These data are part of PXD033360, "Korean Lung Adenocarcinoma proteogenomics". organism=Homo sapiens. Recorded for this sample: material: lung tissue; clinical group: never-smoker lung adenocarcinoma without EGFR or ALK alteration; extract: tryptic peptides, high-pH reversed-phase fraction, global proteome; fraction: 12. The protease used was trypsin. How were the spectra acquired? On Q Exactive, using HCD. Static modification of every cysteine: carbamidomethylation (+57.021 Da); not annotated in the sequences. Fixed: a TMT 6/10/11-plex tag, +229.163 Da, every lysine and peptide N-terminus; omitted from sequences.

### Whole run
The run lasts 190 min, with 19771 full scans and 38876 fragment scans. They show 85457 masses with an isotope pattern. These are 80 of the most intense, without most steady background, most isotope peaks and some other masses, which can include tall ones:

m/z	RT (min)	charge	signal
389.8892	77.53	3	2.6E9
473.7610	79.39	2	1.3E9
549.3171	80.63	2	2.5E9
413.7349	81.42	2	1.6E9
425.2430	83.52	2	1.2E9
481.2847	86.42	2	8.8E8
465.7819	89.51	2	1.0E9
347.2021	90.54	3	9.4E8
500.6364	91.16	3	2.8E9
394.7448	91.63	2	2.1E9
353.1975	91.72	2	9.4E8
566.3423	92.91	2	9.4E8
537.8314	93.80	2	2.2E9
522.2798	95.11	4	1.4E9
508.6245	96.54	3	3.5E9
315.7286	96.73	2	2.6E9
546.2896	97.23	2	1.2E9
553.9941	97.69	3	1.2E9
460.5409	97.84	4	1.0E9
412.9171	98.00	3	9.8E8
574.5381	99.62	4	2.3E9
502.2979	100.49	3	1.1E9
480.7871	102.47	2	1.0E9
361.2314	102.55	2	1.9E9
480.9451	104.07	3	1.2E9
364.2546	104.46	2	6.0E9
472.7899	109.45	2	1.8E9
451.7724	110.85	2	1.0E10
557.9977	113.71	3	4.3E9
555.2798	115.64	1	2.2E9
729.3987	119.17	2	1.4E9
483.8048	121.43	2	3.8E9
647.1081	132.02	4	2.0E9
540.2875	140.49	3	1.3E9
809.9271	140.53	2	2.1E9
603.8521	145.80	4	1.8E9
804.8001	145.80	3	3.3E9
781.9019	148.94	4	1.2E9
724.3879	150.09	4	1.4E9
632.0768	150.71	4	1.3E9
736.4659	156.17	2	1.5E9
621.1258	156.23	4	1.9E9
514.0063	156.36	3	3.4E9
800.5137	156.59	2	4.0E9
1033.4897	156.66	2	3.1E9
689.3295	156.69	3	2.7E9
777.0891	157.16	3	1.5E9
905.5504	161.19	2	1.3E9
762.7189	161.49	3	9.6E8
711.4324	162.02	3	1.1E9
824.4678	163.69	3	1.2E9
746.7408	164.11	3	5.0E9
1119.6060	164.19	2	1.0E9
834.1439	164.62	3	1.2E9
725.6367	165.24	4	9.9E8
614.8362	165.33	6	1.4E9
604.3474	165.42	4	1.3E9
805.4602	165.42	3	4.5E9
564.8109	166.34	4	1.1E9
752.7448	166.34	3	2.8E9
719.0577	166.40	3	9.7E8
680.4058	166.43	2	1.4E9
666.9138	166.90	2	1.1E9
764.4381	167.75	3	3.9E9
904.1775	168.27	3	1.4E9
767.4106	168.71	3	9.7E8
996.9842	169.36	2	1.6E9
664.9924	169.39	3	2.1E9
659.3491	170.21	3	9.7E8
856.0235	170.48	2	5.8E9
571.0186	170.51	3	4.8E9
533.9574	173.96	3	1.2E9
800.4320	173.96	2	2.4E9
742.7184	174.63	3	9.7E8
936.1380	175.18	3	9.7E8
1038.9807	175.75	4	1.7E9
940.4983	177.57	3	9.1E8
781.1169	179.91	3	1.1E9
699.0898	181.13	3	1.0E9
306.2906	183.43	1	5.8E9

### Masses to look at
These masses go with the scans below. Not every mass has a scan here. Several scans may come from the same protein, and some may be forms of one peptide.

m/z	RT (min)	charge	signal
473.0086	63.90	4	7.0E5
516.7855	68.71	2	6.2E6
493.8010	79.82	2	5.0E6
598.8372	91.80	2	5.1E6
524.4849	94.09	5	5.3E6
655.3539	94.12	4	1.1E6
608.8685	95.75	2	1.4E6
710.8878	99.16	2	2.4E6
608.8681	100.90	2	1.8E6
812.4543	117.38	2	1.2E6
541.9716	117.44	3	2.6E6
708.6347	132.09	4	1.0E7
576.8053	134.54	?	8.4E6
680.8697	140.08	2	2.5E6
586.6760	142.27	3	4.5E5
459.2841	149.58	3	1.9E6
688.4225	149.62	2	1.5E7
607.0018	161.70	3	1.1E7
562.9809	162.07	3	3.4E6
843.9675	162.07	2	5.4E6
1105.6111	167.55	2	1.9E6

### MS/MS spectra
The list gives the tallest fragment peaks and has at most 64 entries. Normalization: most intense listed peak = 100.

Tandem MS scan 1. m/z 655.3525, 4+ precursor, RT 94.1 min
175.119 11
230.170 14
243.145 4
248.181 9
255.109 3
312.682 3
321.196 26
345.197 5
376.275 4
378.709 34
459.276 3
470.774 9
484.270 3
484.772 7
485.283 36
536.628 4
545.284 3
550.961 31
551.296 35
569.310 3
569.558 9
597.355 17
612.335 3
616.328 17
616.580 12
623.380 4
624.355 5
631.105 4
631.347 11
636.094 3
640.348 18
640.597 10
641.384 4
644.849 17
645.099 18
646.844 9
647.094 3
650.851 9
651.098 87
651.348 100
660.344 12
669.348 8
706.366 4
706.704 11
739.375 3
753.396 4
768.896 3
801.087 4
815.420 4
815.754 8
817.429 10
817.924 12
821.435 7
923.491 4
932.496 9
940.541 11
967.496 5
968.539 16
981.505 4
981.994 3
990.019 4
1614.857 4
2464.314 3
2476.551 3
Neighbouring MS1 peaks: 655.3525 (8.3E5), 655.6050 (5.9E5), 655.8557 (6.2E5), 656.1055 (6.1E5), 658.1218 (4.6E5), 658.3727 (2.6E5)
Interpretation: DRLPQEPGREQVVEDRPVGGR
Probability correct: 90%
Close rivals: none
From: Golgi membrane protein 1 (GOLM1, Q8NBJ4)
Fragment ions:
m/z 175.119: y_1+
m/z 485.283: y_5+
m/z 243.145: y_5++
m/z 641.384: y_6+
m/z 321.196: y_6++
m/z 378.709: y_7++
m/z 550.961: y_15+++
m/z 706.704: y_19+++
m/z 569.310: y_20++++
m/z 345.197: b_1+
m/z 968.539: b_6+
m/z 484.772: b_6++
m/z 624.355: y_6-NH3+
m/z 312.682: y_6-NH3++
m/z 967.496: y_9-NH3+
m/z 768.896: y_14-NH3++
m/z 817.429: y_15-NH3++
m/z 484.270: b_2-NH3+
m/z 597.355: b_3-NH3+
m/z 631.347: b_9-NH3++
m/z 923.491: b_14-NH3++
m/z 940.541: a_6+
m/z 650.851: parent-H2O++++
m/z 651.098: parent-NH3++++
m/z 230.170: whole tag
m/z 551.296: y_15+++ 13C
m/z 651.348: parent-NH3++++ 13C
m/z 817.924: y_15-NH3++ 13C

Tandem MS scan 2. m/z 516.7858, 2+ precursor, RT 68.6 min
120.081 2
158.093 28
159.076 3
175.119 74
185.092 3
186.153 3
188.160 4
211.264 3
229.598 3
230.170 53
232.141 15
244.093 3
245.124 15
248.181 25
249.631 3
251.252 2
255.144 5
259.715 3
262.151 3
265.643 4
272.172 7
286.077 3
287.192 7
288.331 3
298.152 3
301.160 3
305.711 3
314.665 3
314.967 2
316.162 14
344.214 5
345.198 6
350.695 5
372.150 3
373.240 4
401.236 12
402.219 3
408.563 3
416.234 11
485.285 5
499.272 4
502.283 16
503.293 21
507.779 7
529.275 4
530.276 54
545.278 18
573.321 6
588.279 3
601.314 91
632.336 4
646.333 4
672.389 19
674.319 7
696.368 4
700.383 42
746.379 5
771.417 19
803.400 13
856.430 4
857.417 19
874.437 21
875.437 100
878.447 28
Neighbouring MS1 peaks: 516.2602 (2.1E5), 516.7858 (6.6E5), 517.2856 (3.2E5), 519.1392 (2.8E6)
Interpretation: GNEAVASR
Probability correct: 99%
Close rivals: none
From: Golgi membrane protein 1 (GOLM1, Q8NBJ4)
Fragment ions:
m/z 175.119: y_1+
m/z 262.151: y_2+
m/z 503.293: y_5+
m/z 632.336: y_6+
m/z 746.379: y_7+
m/z 287.192: b_1+
m/z 401.236: b_2+
m/z 530.276: b_3+
m/z 601.314: b_4+
m/z 700.383: b_5+
m/z 771.417: b_6+
m/z 158.093: y_1-NH3+
m/z 245.124: y_2-NH3+
m/z 316.162: y_3-NH3+
m/z 485.285: y_5-H2O+
m/z 373.240: a_2+
m/z 502.283: a_3+
m/z 573.321: a_4+
m/z 672.389: a_5+
m/z 507.779: parent-H2O++
m/z 159.076: internal-AS
m/z 244.093: internal-NE
m/z 230.170: whole tag

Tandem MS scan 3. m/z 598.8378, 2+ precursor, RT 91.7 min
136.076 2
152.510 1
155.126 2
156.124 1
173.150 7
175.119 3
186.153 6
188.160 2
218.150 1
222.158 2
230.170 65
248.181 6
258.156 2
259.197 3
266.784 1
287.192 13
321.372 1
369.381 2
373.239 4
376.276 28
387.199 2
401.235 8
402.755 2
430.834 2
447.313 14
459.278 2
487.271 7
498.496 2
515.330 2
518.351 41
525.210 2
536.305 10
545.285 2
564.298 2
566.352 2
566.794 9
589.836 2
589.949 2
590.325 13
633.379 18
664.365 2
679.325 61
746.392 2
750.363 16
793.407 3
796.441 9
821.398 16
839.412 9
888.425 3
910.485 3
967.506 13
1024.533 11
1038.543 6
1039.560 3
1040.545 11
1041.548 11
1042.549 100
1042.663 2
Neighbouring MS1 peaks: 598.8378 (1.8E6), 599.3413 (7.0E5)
Interpretation: GNYDAAK
Probability correct: 99%
Close rivals: none
From: Serum amyloid A-1 protein (SAA1, P0DJI8) (or a close relative)
Fragment ions:
m/z 376.276: y_1+
m/z 447.313: y_2+
m/z 518.351: y_3+
m/z 633.379: y_4+
m/z 796.441: y_5+
m/z 910.485: y_6+
m/z 287.192: b_1+
m/z 401.235: b_2+
m/z 564.298: b_3+
m/z 679.325: b_4+
m/z 750.363: b_5+
m/z 821.398: b_6+
m/z 259.197: a_1+
m/z 373.239: a_2+
m/z 536.305: a_3+
m/z 793.407: a_6+
m/z 589.836: parent-H2O++
m/z 590.325: parent-NH3++
m/z 136.076: Imm-Y
m/z 230.170: whole tag

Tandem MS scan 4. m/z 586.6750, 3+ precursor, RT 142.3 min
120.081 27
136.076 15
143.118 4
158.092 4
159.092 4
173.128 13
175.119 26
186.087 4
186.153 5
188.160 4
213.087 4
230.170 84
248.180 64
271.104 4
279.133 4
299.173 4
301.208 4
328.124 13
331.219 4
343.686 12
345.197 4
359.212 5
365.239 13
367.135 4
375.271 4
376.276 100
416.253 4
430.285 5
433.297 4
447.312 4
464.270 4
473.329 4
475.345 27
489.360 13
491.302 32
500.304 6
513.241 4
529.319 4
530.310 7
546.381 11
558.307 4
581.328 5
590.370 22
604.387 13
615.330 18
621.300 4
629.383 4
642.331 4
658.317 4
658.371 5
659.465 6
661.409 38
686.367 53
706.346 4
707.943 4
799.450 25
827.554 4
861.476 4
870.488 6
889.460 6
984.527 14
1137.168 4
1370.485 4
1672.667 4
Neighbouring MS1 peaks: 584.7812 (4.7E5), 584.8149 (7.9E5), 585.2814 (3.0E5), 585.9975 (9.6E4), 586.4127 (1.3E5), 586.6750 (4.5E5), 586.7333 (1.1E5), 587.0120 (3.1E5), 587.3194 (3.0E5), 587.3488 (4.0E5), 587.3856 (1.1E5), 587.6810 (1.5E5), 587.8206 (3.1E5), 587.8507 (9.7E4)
Interpretation: EAQGALANIAVDK
Probability correct: 99%
Close rivals: none
From: HLA class II histocompatibility antigen, DR alpha chain (HLA-DRA, P01903)
Fragment ions:
m/z 376.276: y_1+
m/z 491.302: y_2+
m/z 590.370: y_3+
m/z 661.409: y_4+
m/z 359.212: b_1+
m/z 558.307: b_3+
m/z 615.330: b_4+
m/z 686.367: b_5+
m/z 799.450: b_6+
m/z 870.488: b_7+
m/z 984.527: b_8+
m/z 331.219: a_1+
m/z 530.310: a_3+
m/z 658.371: a_5+
m/z 299.173: internal-LAN
m/z 230.170: whole tag

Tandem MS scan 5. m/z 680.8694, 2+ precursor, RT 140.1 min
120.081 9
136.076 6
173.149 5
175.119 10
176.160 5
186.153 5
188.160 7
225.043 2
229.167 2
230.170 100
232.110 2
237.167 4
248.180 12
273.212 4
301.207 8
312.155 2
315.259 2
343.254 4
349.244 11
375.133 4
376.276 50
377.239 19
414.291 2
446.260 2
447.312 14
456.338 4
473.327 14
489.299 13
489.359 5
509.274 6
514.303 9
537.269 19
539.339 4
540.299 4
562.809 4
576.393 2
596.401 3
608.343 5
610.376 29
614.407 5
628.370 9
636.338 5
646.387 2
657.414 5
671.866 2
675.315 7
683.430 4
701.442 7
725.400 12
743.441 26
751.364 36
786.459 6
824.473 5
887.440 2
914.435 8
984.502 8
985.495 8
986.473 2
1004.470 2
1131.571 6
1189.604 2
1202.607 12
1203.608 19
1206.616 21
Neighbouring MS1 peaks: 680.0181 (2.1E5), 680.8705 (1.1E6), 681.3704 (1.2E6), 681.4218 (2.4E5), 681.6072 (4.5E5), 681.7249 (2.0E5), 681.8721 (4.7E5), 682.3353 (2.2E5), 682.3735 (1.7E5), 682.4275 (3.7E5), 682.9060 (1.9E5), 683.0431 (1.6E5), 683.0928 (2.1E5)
Interpretation: FCVDYAK
Probability correct: 99%
Close rivals: none
From: DNA ligase 3 (LIG3, P49916)
Fragment ions:
m/z 376.276: y_1+
m/z 447.312: y_2+
m/z 610.376: y_3+
m/z 725.400: y_4+
m/z 824.473: y_5+
m/z 984.502: y_6+
m/z 377.239: b_1+
m/z 537.269: b_2+
m/z 636.338: b_3+
m/z 751.364: b_4+
m/z 914.435: b_5+
m/z 349.244: a_1+
m/z 509.274: a_2+
m/z 608.343: a_3+
m/z 671.866: parent-H2O++
m/z 375.133: internal-CVD
m/z 120.081: Imm-F
m/z 136.076: Imm-Y
m/z 230.170: whole tag

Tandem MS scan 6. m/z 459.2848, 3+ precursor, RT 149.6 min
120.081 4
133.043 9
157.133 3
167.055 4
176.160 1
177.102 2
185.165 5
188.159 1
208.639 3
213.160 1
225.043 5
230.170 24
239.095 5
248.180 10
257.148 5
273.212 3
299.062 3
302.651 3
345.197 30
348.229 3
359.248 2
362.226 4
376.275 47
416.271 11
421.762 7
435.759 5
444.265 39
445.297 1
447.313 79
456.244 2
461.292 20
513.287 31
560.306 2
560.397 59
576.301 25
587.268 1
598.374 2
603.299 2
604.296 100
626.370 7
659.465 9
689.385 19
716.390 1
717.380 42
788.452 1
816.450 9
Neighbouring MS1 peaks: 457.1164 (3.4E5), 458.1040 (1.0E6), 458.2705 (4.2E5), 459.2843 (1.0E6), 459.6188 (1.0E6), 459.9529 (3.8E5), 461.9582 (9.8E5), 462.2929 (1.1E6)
Interpretation: DVCIVLAK
Probability correct: 99%
Close rivals: none
From: Charged multivesicular body protein 3 (CHMP3, Q9Y3E7)
Fragment ions:
m/z 376.275: y_1+
m/z 447.313: y_2+
m/z 560.397: y_3+
m/z 659.465: y_4+
m/z 345.197: b_1+
m/z 444.265: b_2+
m/z 604.296: b_3+
m/z 717.380: b_4+
m/z 816.450: b_5+
m/z 359.248: y_1-NH3+
m/z 416.271: a_2+
m/z 576.301: a_3+
m/z 689.385: a_4+
m/z 788.452: a_5+
m/z 185.165: internal-IV-CO
m/z 213.160: internal-IV
m/z 133.043: Imm-C(cam)
m/z 230.170: whole tag

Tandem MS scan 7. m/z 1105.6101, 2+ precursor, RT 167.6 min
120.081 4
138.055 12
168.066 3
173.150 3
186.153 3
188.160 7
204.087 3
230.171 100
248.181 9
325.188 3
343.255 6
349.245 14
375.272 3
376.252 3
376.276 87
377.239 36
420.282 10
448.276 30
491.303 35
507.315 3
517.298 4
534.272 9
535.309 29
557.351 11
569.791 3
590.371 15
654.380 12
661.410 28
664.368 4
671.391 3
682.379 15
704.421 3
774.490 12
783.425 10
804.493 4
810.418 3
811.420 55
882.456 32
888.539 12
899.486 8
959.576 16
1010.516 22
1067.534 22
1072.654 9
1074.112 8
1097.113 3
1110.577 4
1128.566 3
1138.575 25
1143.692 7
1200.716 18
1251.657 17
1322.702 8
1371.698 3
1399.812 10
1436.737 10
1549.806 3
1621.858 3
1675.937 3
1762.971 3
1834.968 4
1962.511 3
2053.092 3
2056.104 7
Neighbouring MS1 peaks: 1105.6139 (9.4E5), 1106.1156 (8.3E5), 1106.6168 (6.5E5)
Against scan 4, this peptide measures about 452.20 Da heavier. The peaks in common include scan 4's y_1+, y_2+, y_3+ and y_4+. Moved by the same mass: scan 4's b_1+ to 811.420 (b_5+ here), b_3+ to 1010.516 (b_7+ here), b_4+ to 1067.534 (b_8+ here), b_5+ to 1138.575 (b_9+ here), b_6+ to 1251.657 (b_10+ here).
Interpretation: FASFEAQGALANIAVDK
Probability correct: 99%
Close rivals: none
From: HLA class II histocompatibility antigen, DR alpha chain (HLA-DRA, P01903)
Fragment ions:
m/z 376.276: y_1+
m/z 491.303: y_2+
m/z 590.371: y_3+
m/z 661.410: y_4+
m/z 774.490: y_5+
m/z 888.539: y_6+
m/z 959.576: y_7+
m/z 1072.654: y_8+
m/z 1143.692: y_9+
m/z 1200.716: y_10+
m/z 1399.812: y_12+
m/z 1675.937: y_14+
m/z 1762.971: y_15+
m/z 377.239: b_1+
m/z 448.276: b_2+
m/z 535.309: b_3+
m/z 682.379: b_4+
m/z 811.420: b_5+
m/z 882.456: b_6+
m/z 1010.516: b_7+
m/z 1067.534: b_8+
m/z 1138.575: b_9+
m/z 1251.657: b_10+
m/z 1322.702: b_11+
m/z 1436.737: b_12+
m/z 1834.968: b_16+
m/z 517.298: b_3-H2O+
m/z 664.368: b_4-H2O+
m/z 349.245: a_1+
m/z 420.282: a_2+
m/z 507.315: a_3+
m/z 654.380: a_4+
m/z 783.425: a_5+
m/z 1110.577: a_9+
m/z 1097.113: parent-NH3++
m/z 120.081: Imm-F
m/z 230.171: whole tag

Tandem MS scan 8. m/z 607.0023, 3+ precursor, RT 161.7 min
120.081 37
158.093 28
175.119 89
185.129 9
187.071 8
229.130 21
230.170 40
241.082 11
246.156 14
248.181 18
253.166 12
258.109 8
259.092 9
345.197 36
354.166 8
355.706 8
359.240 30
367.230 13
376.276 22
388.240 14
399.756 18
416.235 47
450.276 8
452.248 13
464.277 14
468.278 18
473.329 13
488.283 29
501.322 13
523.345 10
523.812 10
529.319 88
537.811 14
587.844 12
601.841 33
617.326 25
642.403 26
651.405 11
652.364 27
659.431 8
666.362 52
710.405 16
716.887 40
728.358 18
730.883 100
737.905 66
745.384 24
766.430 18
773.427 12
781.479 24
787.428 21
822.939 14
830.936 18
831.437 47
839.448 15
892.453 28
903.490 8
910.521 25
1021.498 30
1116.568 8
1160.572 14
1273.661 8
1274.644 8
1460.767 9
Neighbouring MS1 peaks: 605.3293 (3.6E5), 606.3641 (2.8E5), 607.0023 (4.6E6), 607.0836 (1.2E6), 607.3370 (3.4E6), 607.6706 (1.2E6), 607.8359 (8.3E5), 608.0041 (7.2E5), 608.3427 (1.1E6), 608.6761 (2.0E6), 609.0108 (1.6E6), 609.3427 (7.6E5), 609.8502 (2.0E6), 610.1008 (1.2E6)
Interpretation: DALLREFQEEIAR
Probability correct: 99%
Close rivals: none
From: Kinesin-like protein KIF3B (KIF3B, O15066)
Fragment ions:
m/z 175.119: y_1+
m/z 246.156: y_2+
m/z 359.240: y_3+
m/z 488.283: y_4+
m/z 617.326: y_5+
m/z 745.384: y_6+
m/z 892.453: y_7+
m/z 1021.498: y_8+
m/z 737.905: y_12++
m/z 345.197: b_1+
m/z 416.235: b_2+
m/z 529.319: b_3+
m/z 642.403: b_4+
m/z 399.756: b_5++
m/z 464.277: b_6++
m/z 537.811: b_7++
m/z 601.841: b_8++
m/z 666.362: b_9++
m/z 1460.767: b_10+
m/z 730.883: b_10++
m/z 787.428: b_11++
m/z 822.939: b_12++
m/z 158.093: y_1-NH3+
m/z 229.130: y_2-NH3+
m/z 728.358: y_6-NH3+
m/z 1160.572: y_9-NH3+
m/z 1273.661: y_10-NH3+
m/z 781.479: b_5-NH3+
m/z 910.521: b_6-NH3+
m/z 388.240: a_2+
m/z 501.322: a_3+
m/z 185.129: internal-AL
m/z 241.082: internal-EE-H2O
m/z 258.109: internal-QE
m/z 259.092: internal-EE
m/z 120.081: Imm-F
m/z 230.170: whole tag

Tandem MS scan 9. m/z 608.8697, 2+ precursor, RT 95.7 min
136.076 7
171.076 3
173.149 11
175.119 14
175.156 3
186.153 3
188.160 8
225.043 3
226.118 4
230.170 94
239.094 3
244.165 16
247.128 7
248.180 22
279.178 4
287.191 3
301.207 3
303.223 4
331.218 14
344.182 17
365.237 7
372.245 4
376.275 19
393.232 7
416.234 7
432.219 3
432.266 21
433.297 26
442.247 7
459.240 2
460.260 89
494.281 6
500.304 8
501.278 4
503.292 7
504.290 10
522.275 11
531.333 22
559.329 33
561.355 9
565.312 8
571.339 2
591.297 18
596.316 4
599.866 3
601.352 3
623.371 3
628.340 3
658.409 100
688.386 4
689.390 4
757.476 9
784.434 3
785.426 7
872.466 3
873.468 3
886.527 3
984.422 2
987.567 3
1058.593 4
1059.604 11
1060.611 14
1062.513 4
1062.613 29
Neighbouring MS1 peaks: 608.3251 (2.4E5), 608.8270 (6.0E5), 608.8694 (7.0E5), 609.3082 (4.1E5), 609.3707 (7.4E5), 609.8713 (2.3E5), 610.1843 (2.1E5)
Interpretation: TEVPQGK
Probability correct: 99%
Close rivals: none
From: Golgi membrane protein 1 (GOLM1, Q8NBJ4)
Fragment ions:
m/z 376.275: y_1+
m/z 433.297: y_2+
m/z 561.355: y_3+
m/z 658.409: y_4+
m/z 757.476: y_5+
m/z 886.527: y_6+
m/z 331.218: b_1+
m/z 460.260: b_2+
m/z 559.329: b_3+
m/z 784.434: b_5+
m/z 442.247: b_2-H2O+
m/z 303.223: a_1+
m/z 432.266: a_2+
m/z 531.333: a_3+
m/z 599.866: parent-H2O++
m/z 226.118: internal-PQ
m/z 230.170: whole tag

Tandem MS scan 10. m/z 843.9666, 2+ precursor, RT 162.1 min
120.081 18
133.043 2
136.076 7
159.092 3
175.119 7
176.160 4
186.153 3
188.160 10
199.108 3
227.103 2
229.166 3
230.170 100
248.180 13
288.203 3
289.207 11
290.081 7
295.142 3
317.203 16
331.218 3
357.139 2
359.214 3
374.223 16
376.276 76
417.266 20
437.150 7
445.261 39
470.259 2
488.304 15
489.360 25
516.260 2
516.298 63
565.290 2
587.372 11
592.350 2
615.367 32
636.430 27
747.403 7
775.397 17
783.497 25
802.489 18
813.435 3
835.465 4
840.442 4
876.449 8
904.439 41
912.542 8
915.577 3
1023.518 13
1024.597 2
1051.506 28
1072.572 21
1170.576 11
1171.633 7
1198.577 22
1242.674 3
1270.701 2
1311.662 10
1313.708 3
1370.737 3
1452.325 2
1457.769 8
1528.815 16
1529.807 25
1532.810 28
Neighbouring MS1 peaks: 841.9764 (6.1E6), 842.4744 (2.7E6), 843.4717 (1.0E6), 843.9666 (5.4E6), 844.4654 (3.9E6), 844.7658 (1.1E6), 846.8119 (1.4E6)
Interpretation: SGAAVCEFFLK
Probability correct: 99%
Close rivals: none
From: Cleavage and polyadenylation specificity factor subunit 4 (CPSF4, O95639)
Fragment ions:
m/z 376.276: y_1+
m/z 489.360: y_2+
m/z 636.430: y_3+
m/z 783.497: y_4+
m/z 912.542: y_5+
m/z 1072.572: y_6+
m/z 1171.633: y_7+
m/z 1242.674: y_8+
m/z 1313.708: y_9+
m/z 1370.737: y_10+
m/z 317.203: b_1+
m/z 374.223: b_2+
m/z 445.261: b_3+
m/z 516.298: b_4+
m/z 615.367: b_5+
m/z 775.397: b_6+
m/z 904.439: b_7+
m/z 1051.506: b_8+
m/z 1198.577: b_9+
m/z 1311.662: b_10+
m/z 289.207: a_1+
m/z 417.266: a_3+
m/z 488.304: a_4+
m/z 587.372: a_5+
m/z 747.403: a_6+
m/z 876.449: a_7+
m/z 1023.518: a_8+
m/z 1170.576: a_9+
m/z 290.081: internal-CE
m/z 295.142: internal-FF
m/z 437.150: internal-CEF
m/z 120.081: Imm-F
m/z 133.043: Imm-C(cam)
m/z 230.170: whole tag

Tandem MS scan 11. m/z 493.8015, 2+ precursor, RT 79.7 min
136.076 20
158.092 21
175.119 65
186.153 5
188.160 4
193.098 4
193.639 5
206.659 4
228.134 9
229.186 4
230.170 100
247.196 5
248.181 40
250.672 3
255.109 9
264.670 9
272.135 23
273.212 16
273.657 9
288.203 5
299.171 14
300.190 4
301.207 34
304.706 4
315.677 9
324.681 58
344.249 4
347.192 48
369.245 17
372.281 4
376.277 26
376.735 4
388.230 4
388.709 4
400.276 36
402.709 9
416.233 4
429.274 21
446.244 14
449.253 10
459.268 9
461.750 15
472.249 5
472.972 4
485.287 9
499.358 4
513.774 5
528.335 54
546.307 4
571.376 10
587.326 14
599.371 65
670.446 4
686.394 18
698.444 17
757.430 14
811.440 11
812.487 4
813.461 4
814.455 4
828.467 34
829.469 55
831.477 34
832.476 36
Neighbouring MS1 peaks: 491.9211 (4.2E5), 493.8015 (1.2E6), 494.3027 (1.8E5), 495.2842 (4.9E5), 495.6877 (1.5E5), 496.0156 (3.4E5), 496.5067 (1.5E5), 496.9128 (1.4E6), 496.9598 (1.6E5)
Interpretation: AVQAVNR
Probability correct: 99%
Close rivals: none
From: Cytoplasmic 60S subunit biogenesis factor ZNF622 (ZNF622, Q969S3)
Fragment ions:
m/z 175.119: y_1+
m/z 388.230: y_3+
m/z 459.268: y_4+
m/z 587.326: y_5+
m/z 686.394: y_6+
m/z 301.207: b_1+
m/z 400.276: b_2+
m/z 528.335: b_3+
m/z 599.371: b_4+
m/z 698.444: b_5+
m/z 812.487: b_6+
m/z 158.092: y_1-NH3+
m/z 272.135: y_2-NH3+
m/z 273.212: a_1+
m/z 372.281: a_2+
m/z 571.376: a_4+
m/z 670.446: a_5+
m/z 485.287: parent-NH3++
m/z 299.171: internal-VQA
m/z 230.170: whole tag

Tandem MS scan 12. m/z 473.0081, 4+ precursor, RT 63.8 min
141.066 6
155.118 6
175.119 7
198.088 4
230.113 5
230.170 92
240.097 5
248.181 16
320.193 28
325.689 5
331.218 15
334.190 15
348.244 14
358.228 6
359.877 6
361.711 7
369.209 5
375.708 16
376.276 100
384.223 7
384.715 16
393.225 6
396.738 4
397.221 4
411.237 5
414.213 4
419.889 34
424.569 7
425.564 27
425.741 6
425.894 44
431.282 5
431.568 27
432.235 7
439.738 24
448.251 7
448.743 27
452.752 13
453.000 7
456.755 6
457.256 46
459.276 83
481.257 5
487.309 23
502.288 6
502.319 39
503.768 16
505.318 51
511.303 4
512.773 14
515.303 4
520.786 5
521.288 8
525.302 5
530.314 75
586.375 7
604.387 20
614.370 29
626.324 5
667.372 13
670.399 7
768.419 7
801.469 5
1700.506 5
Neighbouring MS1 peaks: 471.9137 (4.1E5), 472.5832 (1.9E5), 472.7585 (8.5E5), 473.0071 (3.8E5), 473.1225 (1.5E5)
Interpretation: TQAHTQQNM[+15.9949]VEK
Probability correct: 90%
Close rivals: none
From: NEDD4-binding protein 1 (N4BP1, O75113)
Fragment ions:
m/z 376.276: y_1+
m/z 505.318: y_2+
m/z 604.387: y_3+
m/z 331.218: b_1+
m/z 459.276: b_2+
m/z 530.314: b_3+
m/z 667.372: b_4+
m/z 334.190: b_4++
m/z 768.419: b_5+
m/z 384.715: b_5++
m/z 448.743: b_6++
m/z 512.773: b_7++
m/z 487.309: y_2-H2O+
m/z 586.375: y_3-H2O+
m/z 801.469: y_5-CH4SO+
m/z 375.708: b_5-H2O++
m/z 439.738: b_6-H2O++
m/z 503.768: b_7-H2O++
m/z 431.282: a_2+
m/z 502.319: a_3+
m/z 230.113: internal-TQ
m/z 230.170: whole tag

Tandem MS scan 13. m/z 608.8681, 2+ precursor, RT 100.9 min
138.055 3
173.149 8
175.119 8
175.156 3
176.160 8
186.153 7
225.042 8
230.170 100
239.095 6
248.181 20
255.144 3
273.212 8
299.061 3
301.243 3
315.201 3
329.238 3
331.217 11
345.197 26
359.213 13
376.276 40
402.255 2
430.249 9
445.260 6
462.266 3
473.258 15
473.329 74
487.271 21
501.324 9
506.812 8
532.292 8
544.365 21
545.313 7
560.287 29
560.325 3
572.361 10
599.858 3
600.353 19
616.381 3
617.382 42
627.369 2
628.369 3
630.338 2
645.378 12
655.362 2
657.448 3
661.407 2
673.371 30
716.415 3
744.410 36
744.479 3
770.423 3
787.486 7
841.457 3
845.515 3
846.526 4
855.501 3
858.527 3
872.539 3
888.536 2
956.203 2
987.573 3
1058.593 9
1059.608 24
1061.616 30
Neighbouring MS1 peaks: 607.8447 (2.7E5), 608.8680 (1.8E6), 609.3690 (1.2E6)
Interpretation: DQSIAPK
Probability correct: 99%
Close rivals: none
From: Dolichyl-diphosphooligosaccharide--protein glycosyltransferase subunit 2 (RPN2, P04844)
Fragment ions:
m/z 376.276: y_1+
m/z 473.329: y_2+
m/z 544.365: y_3+
m/z 657.448: y_4+
m/z 744.479: y_5+
m/z 872.539: y_6+
m/z 345.197: b_1+
m/z 473.258: b_2+
m/z 560.287: b_3+
m/z 673.371: b_4+
m/z 744.410: b_5+
m/z 841.457: b_6+
m/z 655.362: b_4-H2O+
m/z 445.260: a_2+
m/z 532.292: a_3+
m/z 645.378: a_4+
m/z 716.415: a_5+
m/z 599.858: parent-H2O++
m/z 600.353: parent-NH3++
m/z 230.170: whole tag

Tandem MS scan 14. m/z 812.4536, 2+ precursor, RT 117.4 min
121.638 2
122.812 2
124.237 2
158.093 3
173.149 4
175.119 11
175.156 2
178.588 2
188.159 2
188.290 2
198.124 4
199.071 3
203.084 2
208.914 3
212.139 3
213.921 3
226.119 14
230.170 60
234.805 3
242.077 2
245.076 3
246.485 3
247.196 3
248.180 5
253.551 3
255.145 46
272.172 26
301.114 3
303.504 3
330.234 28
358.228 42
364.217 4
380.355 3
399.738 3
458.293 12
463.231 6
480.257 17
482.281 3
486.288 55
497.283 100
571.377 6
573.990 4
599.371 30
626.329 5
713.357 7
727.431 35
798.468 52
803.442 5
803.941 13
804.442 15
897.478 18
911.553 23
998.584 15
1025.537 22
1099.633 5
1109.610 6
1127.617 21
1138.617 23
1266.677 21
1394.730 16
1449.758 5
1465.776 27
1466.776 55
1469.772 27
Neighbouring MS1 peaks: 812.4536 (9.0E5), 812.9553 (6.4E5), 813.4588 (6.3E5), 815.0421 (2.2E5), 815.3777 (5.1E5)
Interpretation: QQLQALSEPQPR
Probability correct: 99%
Close rivals: none
From: Golgi membrane protein 1 (GOLM1, Q8NBJ4)
Fragment ions:
m/z 175.119: y_1+
m/z 272.172: y_2+
m/z 497.283: y_4+
m/z 626.329: y_5+
m/z 713.357: y_6+
m/z 897.478: y_8+
m/z 1025.537: y_9+
m/z 1138.617: y_10+
m/z 1266.677: y_11+
m/z 358.228: b_1+
m/z 486.288: b_2+
m/z 599.371: b_3+
m/z 727.431: b_4+
m/z 798.468: b_5+
m/z 911.553: b_6+
m/z 998.584: b_7+
m/z 1127.617: b_8+
m/z 158.093: y_1-NH3+
m/z 255.145: y_2-NH3+
m/z 480.257: y_4-NH3+
m/z 1109.610: b_8-H2O+
m/z 330.234: a_1+
m/z 458.293: a_2+
m/z 571.377: a_3+
m/z 1099.633: a_8+
m/z 803.442: parent-H2O++
m/z 803.941: parent-NH3++
m/z 198.124: internal-PQ-CO
m/z 226.119: internal-PQ
m/z 230.170: whole tag
m/z 804.442: parent-NH3++ 13C

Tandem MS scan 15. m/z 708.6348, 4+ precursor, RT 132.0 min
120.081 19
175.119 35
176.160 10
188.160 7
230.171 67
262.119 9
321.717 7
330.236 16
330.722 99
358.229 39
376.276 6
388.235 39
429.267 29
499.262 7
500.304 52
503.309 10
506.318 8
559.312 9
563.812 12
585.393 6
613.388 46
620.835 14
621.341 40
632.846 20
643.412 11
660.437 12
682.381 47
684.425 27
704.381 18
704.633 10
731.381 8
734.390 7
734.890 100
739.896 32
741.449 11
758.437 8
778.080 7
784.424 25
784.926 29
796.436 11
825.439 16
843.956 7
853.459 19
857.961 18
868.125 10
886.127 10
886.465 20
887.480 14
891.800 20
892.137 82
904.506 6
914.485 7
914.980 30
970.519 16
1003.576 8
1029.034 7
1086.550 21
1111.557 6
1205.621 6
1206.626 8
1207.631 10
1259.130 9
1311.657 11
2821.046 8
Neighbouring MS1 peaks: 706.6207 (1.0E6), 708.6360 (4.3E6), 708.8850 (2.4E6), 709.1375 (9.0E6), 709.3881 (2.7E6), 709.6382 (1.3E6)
Interpretation: QAALAGNDRNIDVFNVEDQKR
Probability correct: 99%
Close rivals: none
From: Golgi membrane protein 1 (GOLM1, Q8NBJ4)
Fragment ions:
m/z 175.119: y_1+
m/z 660.437: y_3+
m/z 330.722: y_3++
m/z 388.235: y_4++
m/z 904.506: y_5+
m/z 1003.576: y_6+
m/z 559.312: y_7++
m/z 632.846: y_8++
m/z 682.381: y_9++
m/z 739.896: y_10++
m/z 796.436: y_11++
m/z 853.459: y_12++
m/z 621.341: y_13+++
m/z 778.080: y_18+++
m/z 825.439: y_20+++
m/z 358.229: b_1+
m/z 429.267: b_2+
m/z 500.304: b_3+
m/z 613.388: b_4+
m/z 684.425: b_5+
m/z 741.449: b_6+
m/z 970.519: b_8+
m/z 563.812: b_9++
m/z 620.835: b_10++
m/z 734.890: b_12++
m/z 784.424: b_13++
m/z 857.961: b_14++
m/z 914.980: b_15++
m/z 1029.034: b_17++
m/z 1086.550: b_18++
m/z 643.412: y_3-NH3+
m/z 758.437: y_4-NH3+
m/z 887.480: y_5-NH3+
m/z 731.381: y_10-NH3++
m/z 330.236: a_1+
m/z 585.393: a_4+
m/z 704.381: parent-NH3++++
m/z 262.119: internal-FN
m/z 499.262: internal-DRNI
m/z 120.081: Imm-F
m/z 230.171: whole tag
m/z 704.633: parent-NH3++++ 13C
m/z 784.926: b_13++ 13C

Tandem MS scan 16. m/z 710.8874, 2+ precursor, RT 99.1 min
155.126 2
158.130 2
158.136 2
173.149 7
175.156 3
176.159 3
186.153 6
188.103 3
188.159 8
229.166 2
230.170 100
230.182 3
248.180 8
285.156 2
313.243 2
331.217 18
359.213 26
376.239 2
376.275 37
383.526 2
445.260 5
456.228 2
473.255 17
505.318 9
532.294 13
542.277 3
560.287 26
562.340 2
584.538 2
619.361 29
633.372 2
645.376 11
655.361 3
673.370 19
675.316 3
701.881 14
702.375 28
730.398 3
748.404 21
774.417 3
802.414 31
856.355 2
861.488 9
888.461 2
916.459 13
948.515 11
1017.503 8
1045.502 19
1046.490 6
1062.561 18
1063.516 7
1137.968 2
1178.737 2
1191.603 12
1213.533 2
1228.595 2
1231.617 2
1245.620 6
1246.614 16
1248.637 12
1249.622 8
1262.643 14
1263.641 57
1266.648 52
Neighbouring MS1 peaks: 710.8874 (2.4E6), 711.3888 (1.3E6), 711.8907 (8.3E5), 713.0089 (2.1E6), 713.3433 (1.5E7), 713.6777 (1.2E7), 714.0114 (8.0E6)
Interpretation: ENSLENEK
Probability correct: 99%
Close rivals: none
From: Glomulin (GLMN, Q92990)
Fragment ions:
m/z 376.275: y_1+
m/z 505.318: y_2+
m/z 619.361: y_3+
m/z 748.404: y_4+
m/z 861.488: y_5+
m/z 948.515: y_6+
m/z 1062.561: y_7+
m/z 359.213: b_1+
m/z 473.255: b_2+
m/z 560.287: b_3+
m/z 673.370: b_4+
m/z 802.414: b_5+
m/z 916.459: b_6+
m/z 1045.502: b_7+
m/z 730.398: y_4-H2O+
m/z 456.228: b_2-NH3+
m/z 542.277: b_3-H2O+
m/z 655.361: b_4-H2O+
m/z 331.217: a_1+
m/z 445.260: a_2+
m/z 532.294: a_3+
m/z 645.376: a_4+
m/z 774.417: a_5+
m/z 888.461: a_6+
m/z 1017.503: a_7+
m/z 701.881: parent-H2O++
m/z 702.375: parent-NH3++
m/z 230.170: whole tag

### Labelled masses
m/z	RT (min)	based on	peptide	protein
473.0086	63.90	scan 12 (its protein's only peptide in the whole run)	TQAHTQQNM[+15.9949]VEK	N4BP1 (rests on one peptide)
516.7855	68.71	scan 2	GNEAVASR	GOLM1
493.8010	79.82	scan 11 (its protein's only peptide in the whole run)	AVQAVNR	ZNF622 (rests on one peptide)
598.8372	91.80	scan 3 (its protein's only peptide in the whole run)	GNYDAAK	SAA1 (or a close relative) (rests on one peptide)
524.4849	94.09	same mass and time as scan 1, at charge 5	DRLPQEPGREQVVEDRPVGGR	GOLM1
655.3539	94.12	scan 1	DRLPQEPGREQVVEDRPVGGR	GOLM1
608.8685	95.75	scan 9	TEVPQGK	GOLM1
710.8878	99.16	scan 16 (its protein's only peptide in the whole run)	ENSLENEK	GLMN (rests on one peptide)
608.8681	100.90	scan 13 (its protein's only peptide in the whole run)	DQSIAPK	RPN2 (rests on one peptide)
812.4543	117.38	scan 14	QQLQALSEPQPR	GOLM1
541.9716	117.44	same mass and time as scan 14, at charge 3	QQLQALSEPQPR	GOLM1
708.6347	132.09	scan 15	QAALAGNDRNIDVFNVEDQKR	GOLM1
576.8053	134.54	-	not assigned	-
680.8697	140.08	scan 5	FCVDYAK	LIG3
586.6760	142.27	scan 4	EAQGALANIAVDK	HLA-DRA
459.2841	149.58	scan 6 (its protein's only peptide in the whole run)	DVCIVLAK	CHMP3 (rests on one peptide)
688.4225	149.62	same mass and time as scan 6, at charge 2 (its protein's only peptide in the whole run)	DVCIVLAK	CHMP3 (rests on one peptide)
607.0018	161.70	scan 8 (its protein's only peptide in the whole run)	DALLREFQEEIAR	KIF3B (rests on one peptide)
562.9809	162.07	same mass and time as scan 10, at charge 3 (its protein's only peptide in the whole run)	SGAAVCEFFLK	CPSF4 (rests on one peptide)
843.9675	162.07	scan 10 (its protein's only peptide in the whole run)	SGAAVCEFFLK	CPSF4 (rests on one peptide)
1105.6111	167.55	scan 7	FASFEAQGALANIAVDK	HLA-DRA

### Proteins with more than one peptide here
- Scans 1, 2, 9, 14 and 15: 5 peptides of Golgi membrane protein 1 (GOLM1, Q8NBJ4). These scans cover residues 181-188, 198-209, 218-224, 268-288 and 365-385 of its 401 residues.
- Scans 4 and 7: 2 peptides of HLA class II histocompatibility antigen, DR alpha chain (HLA-DRA, P01903). These scans cover residues 76-92 of its 254 residues.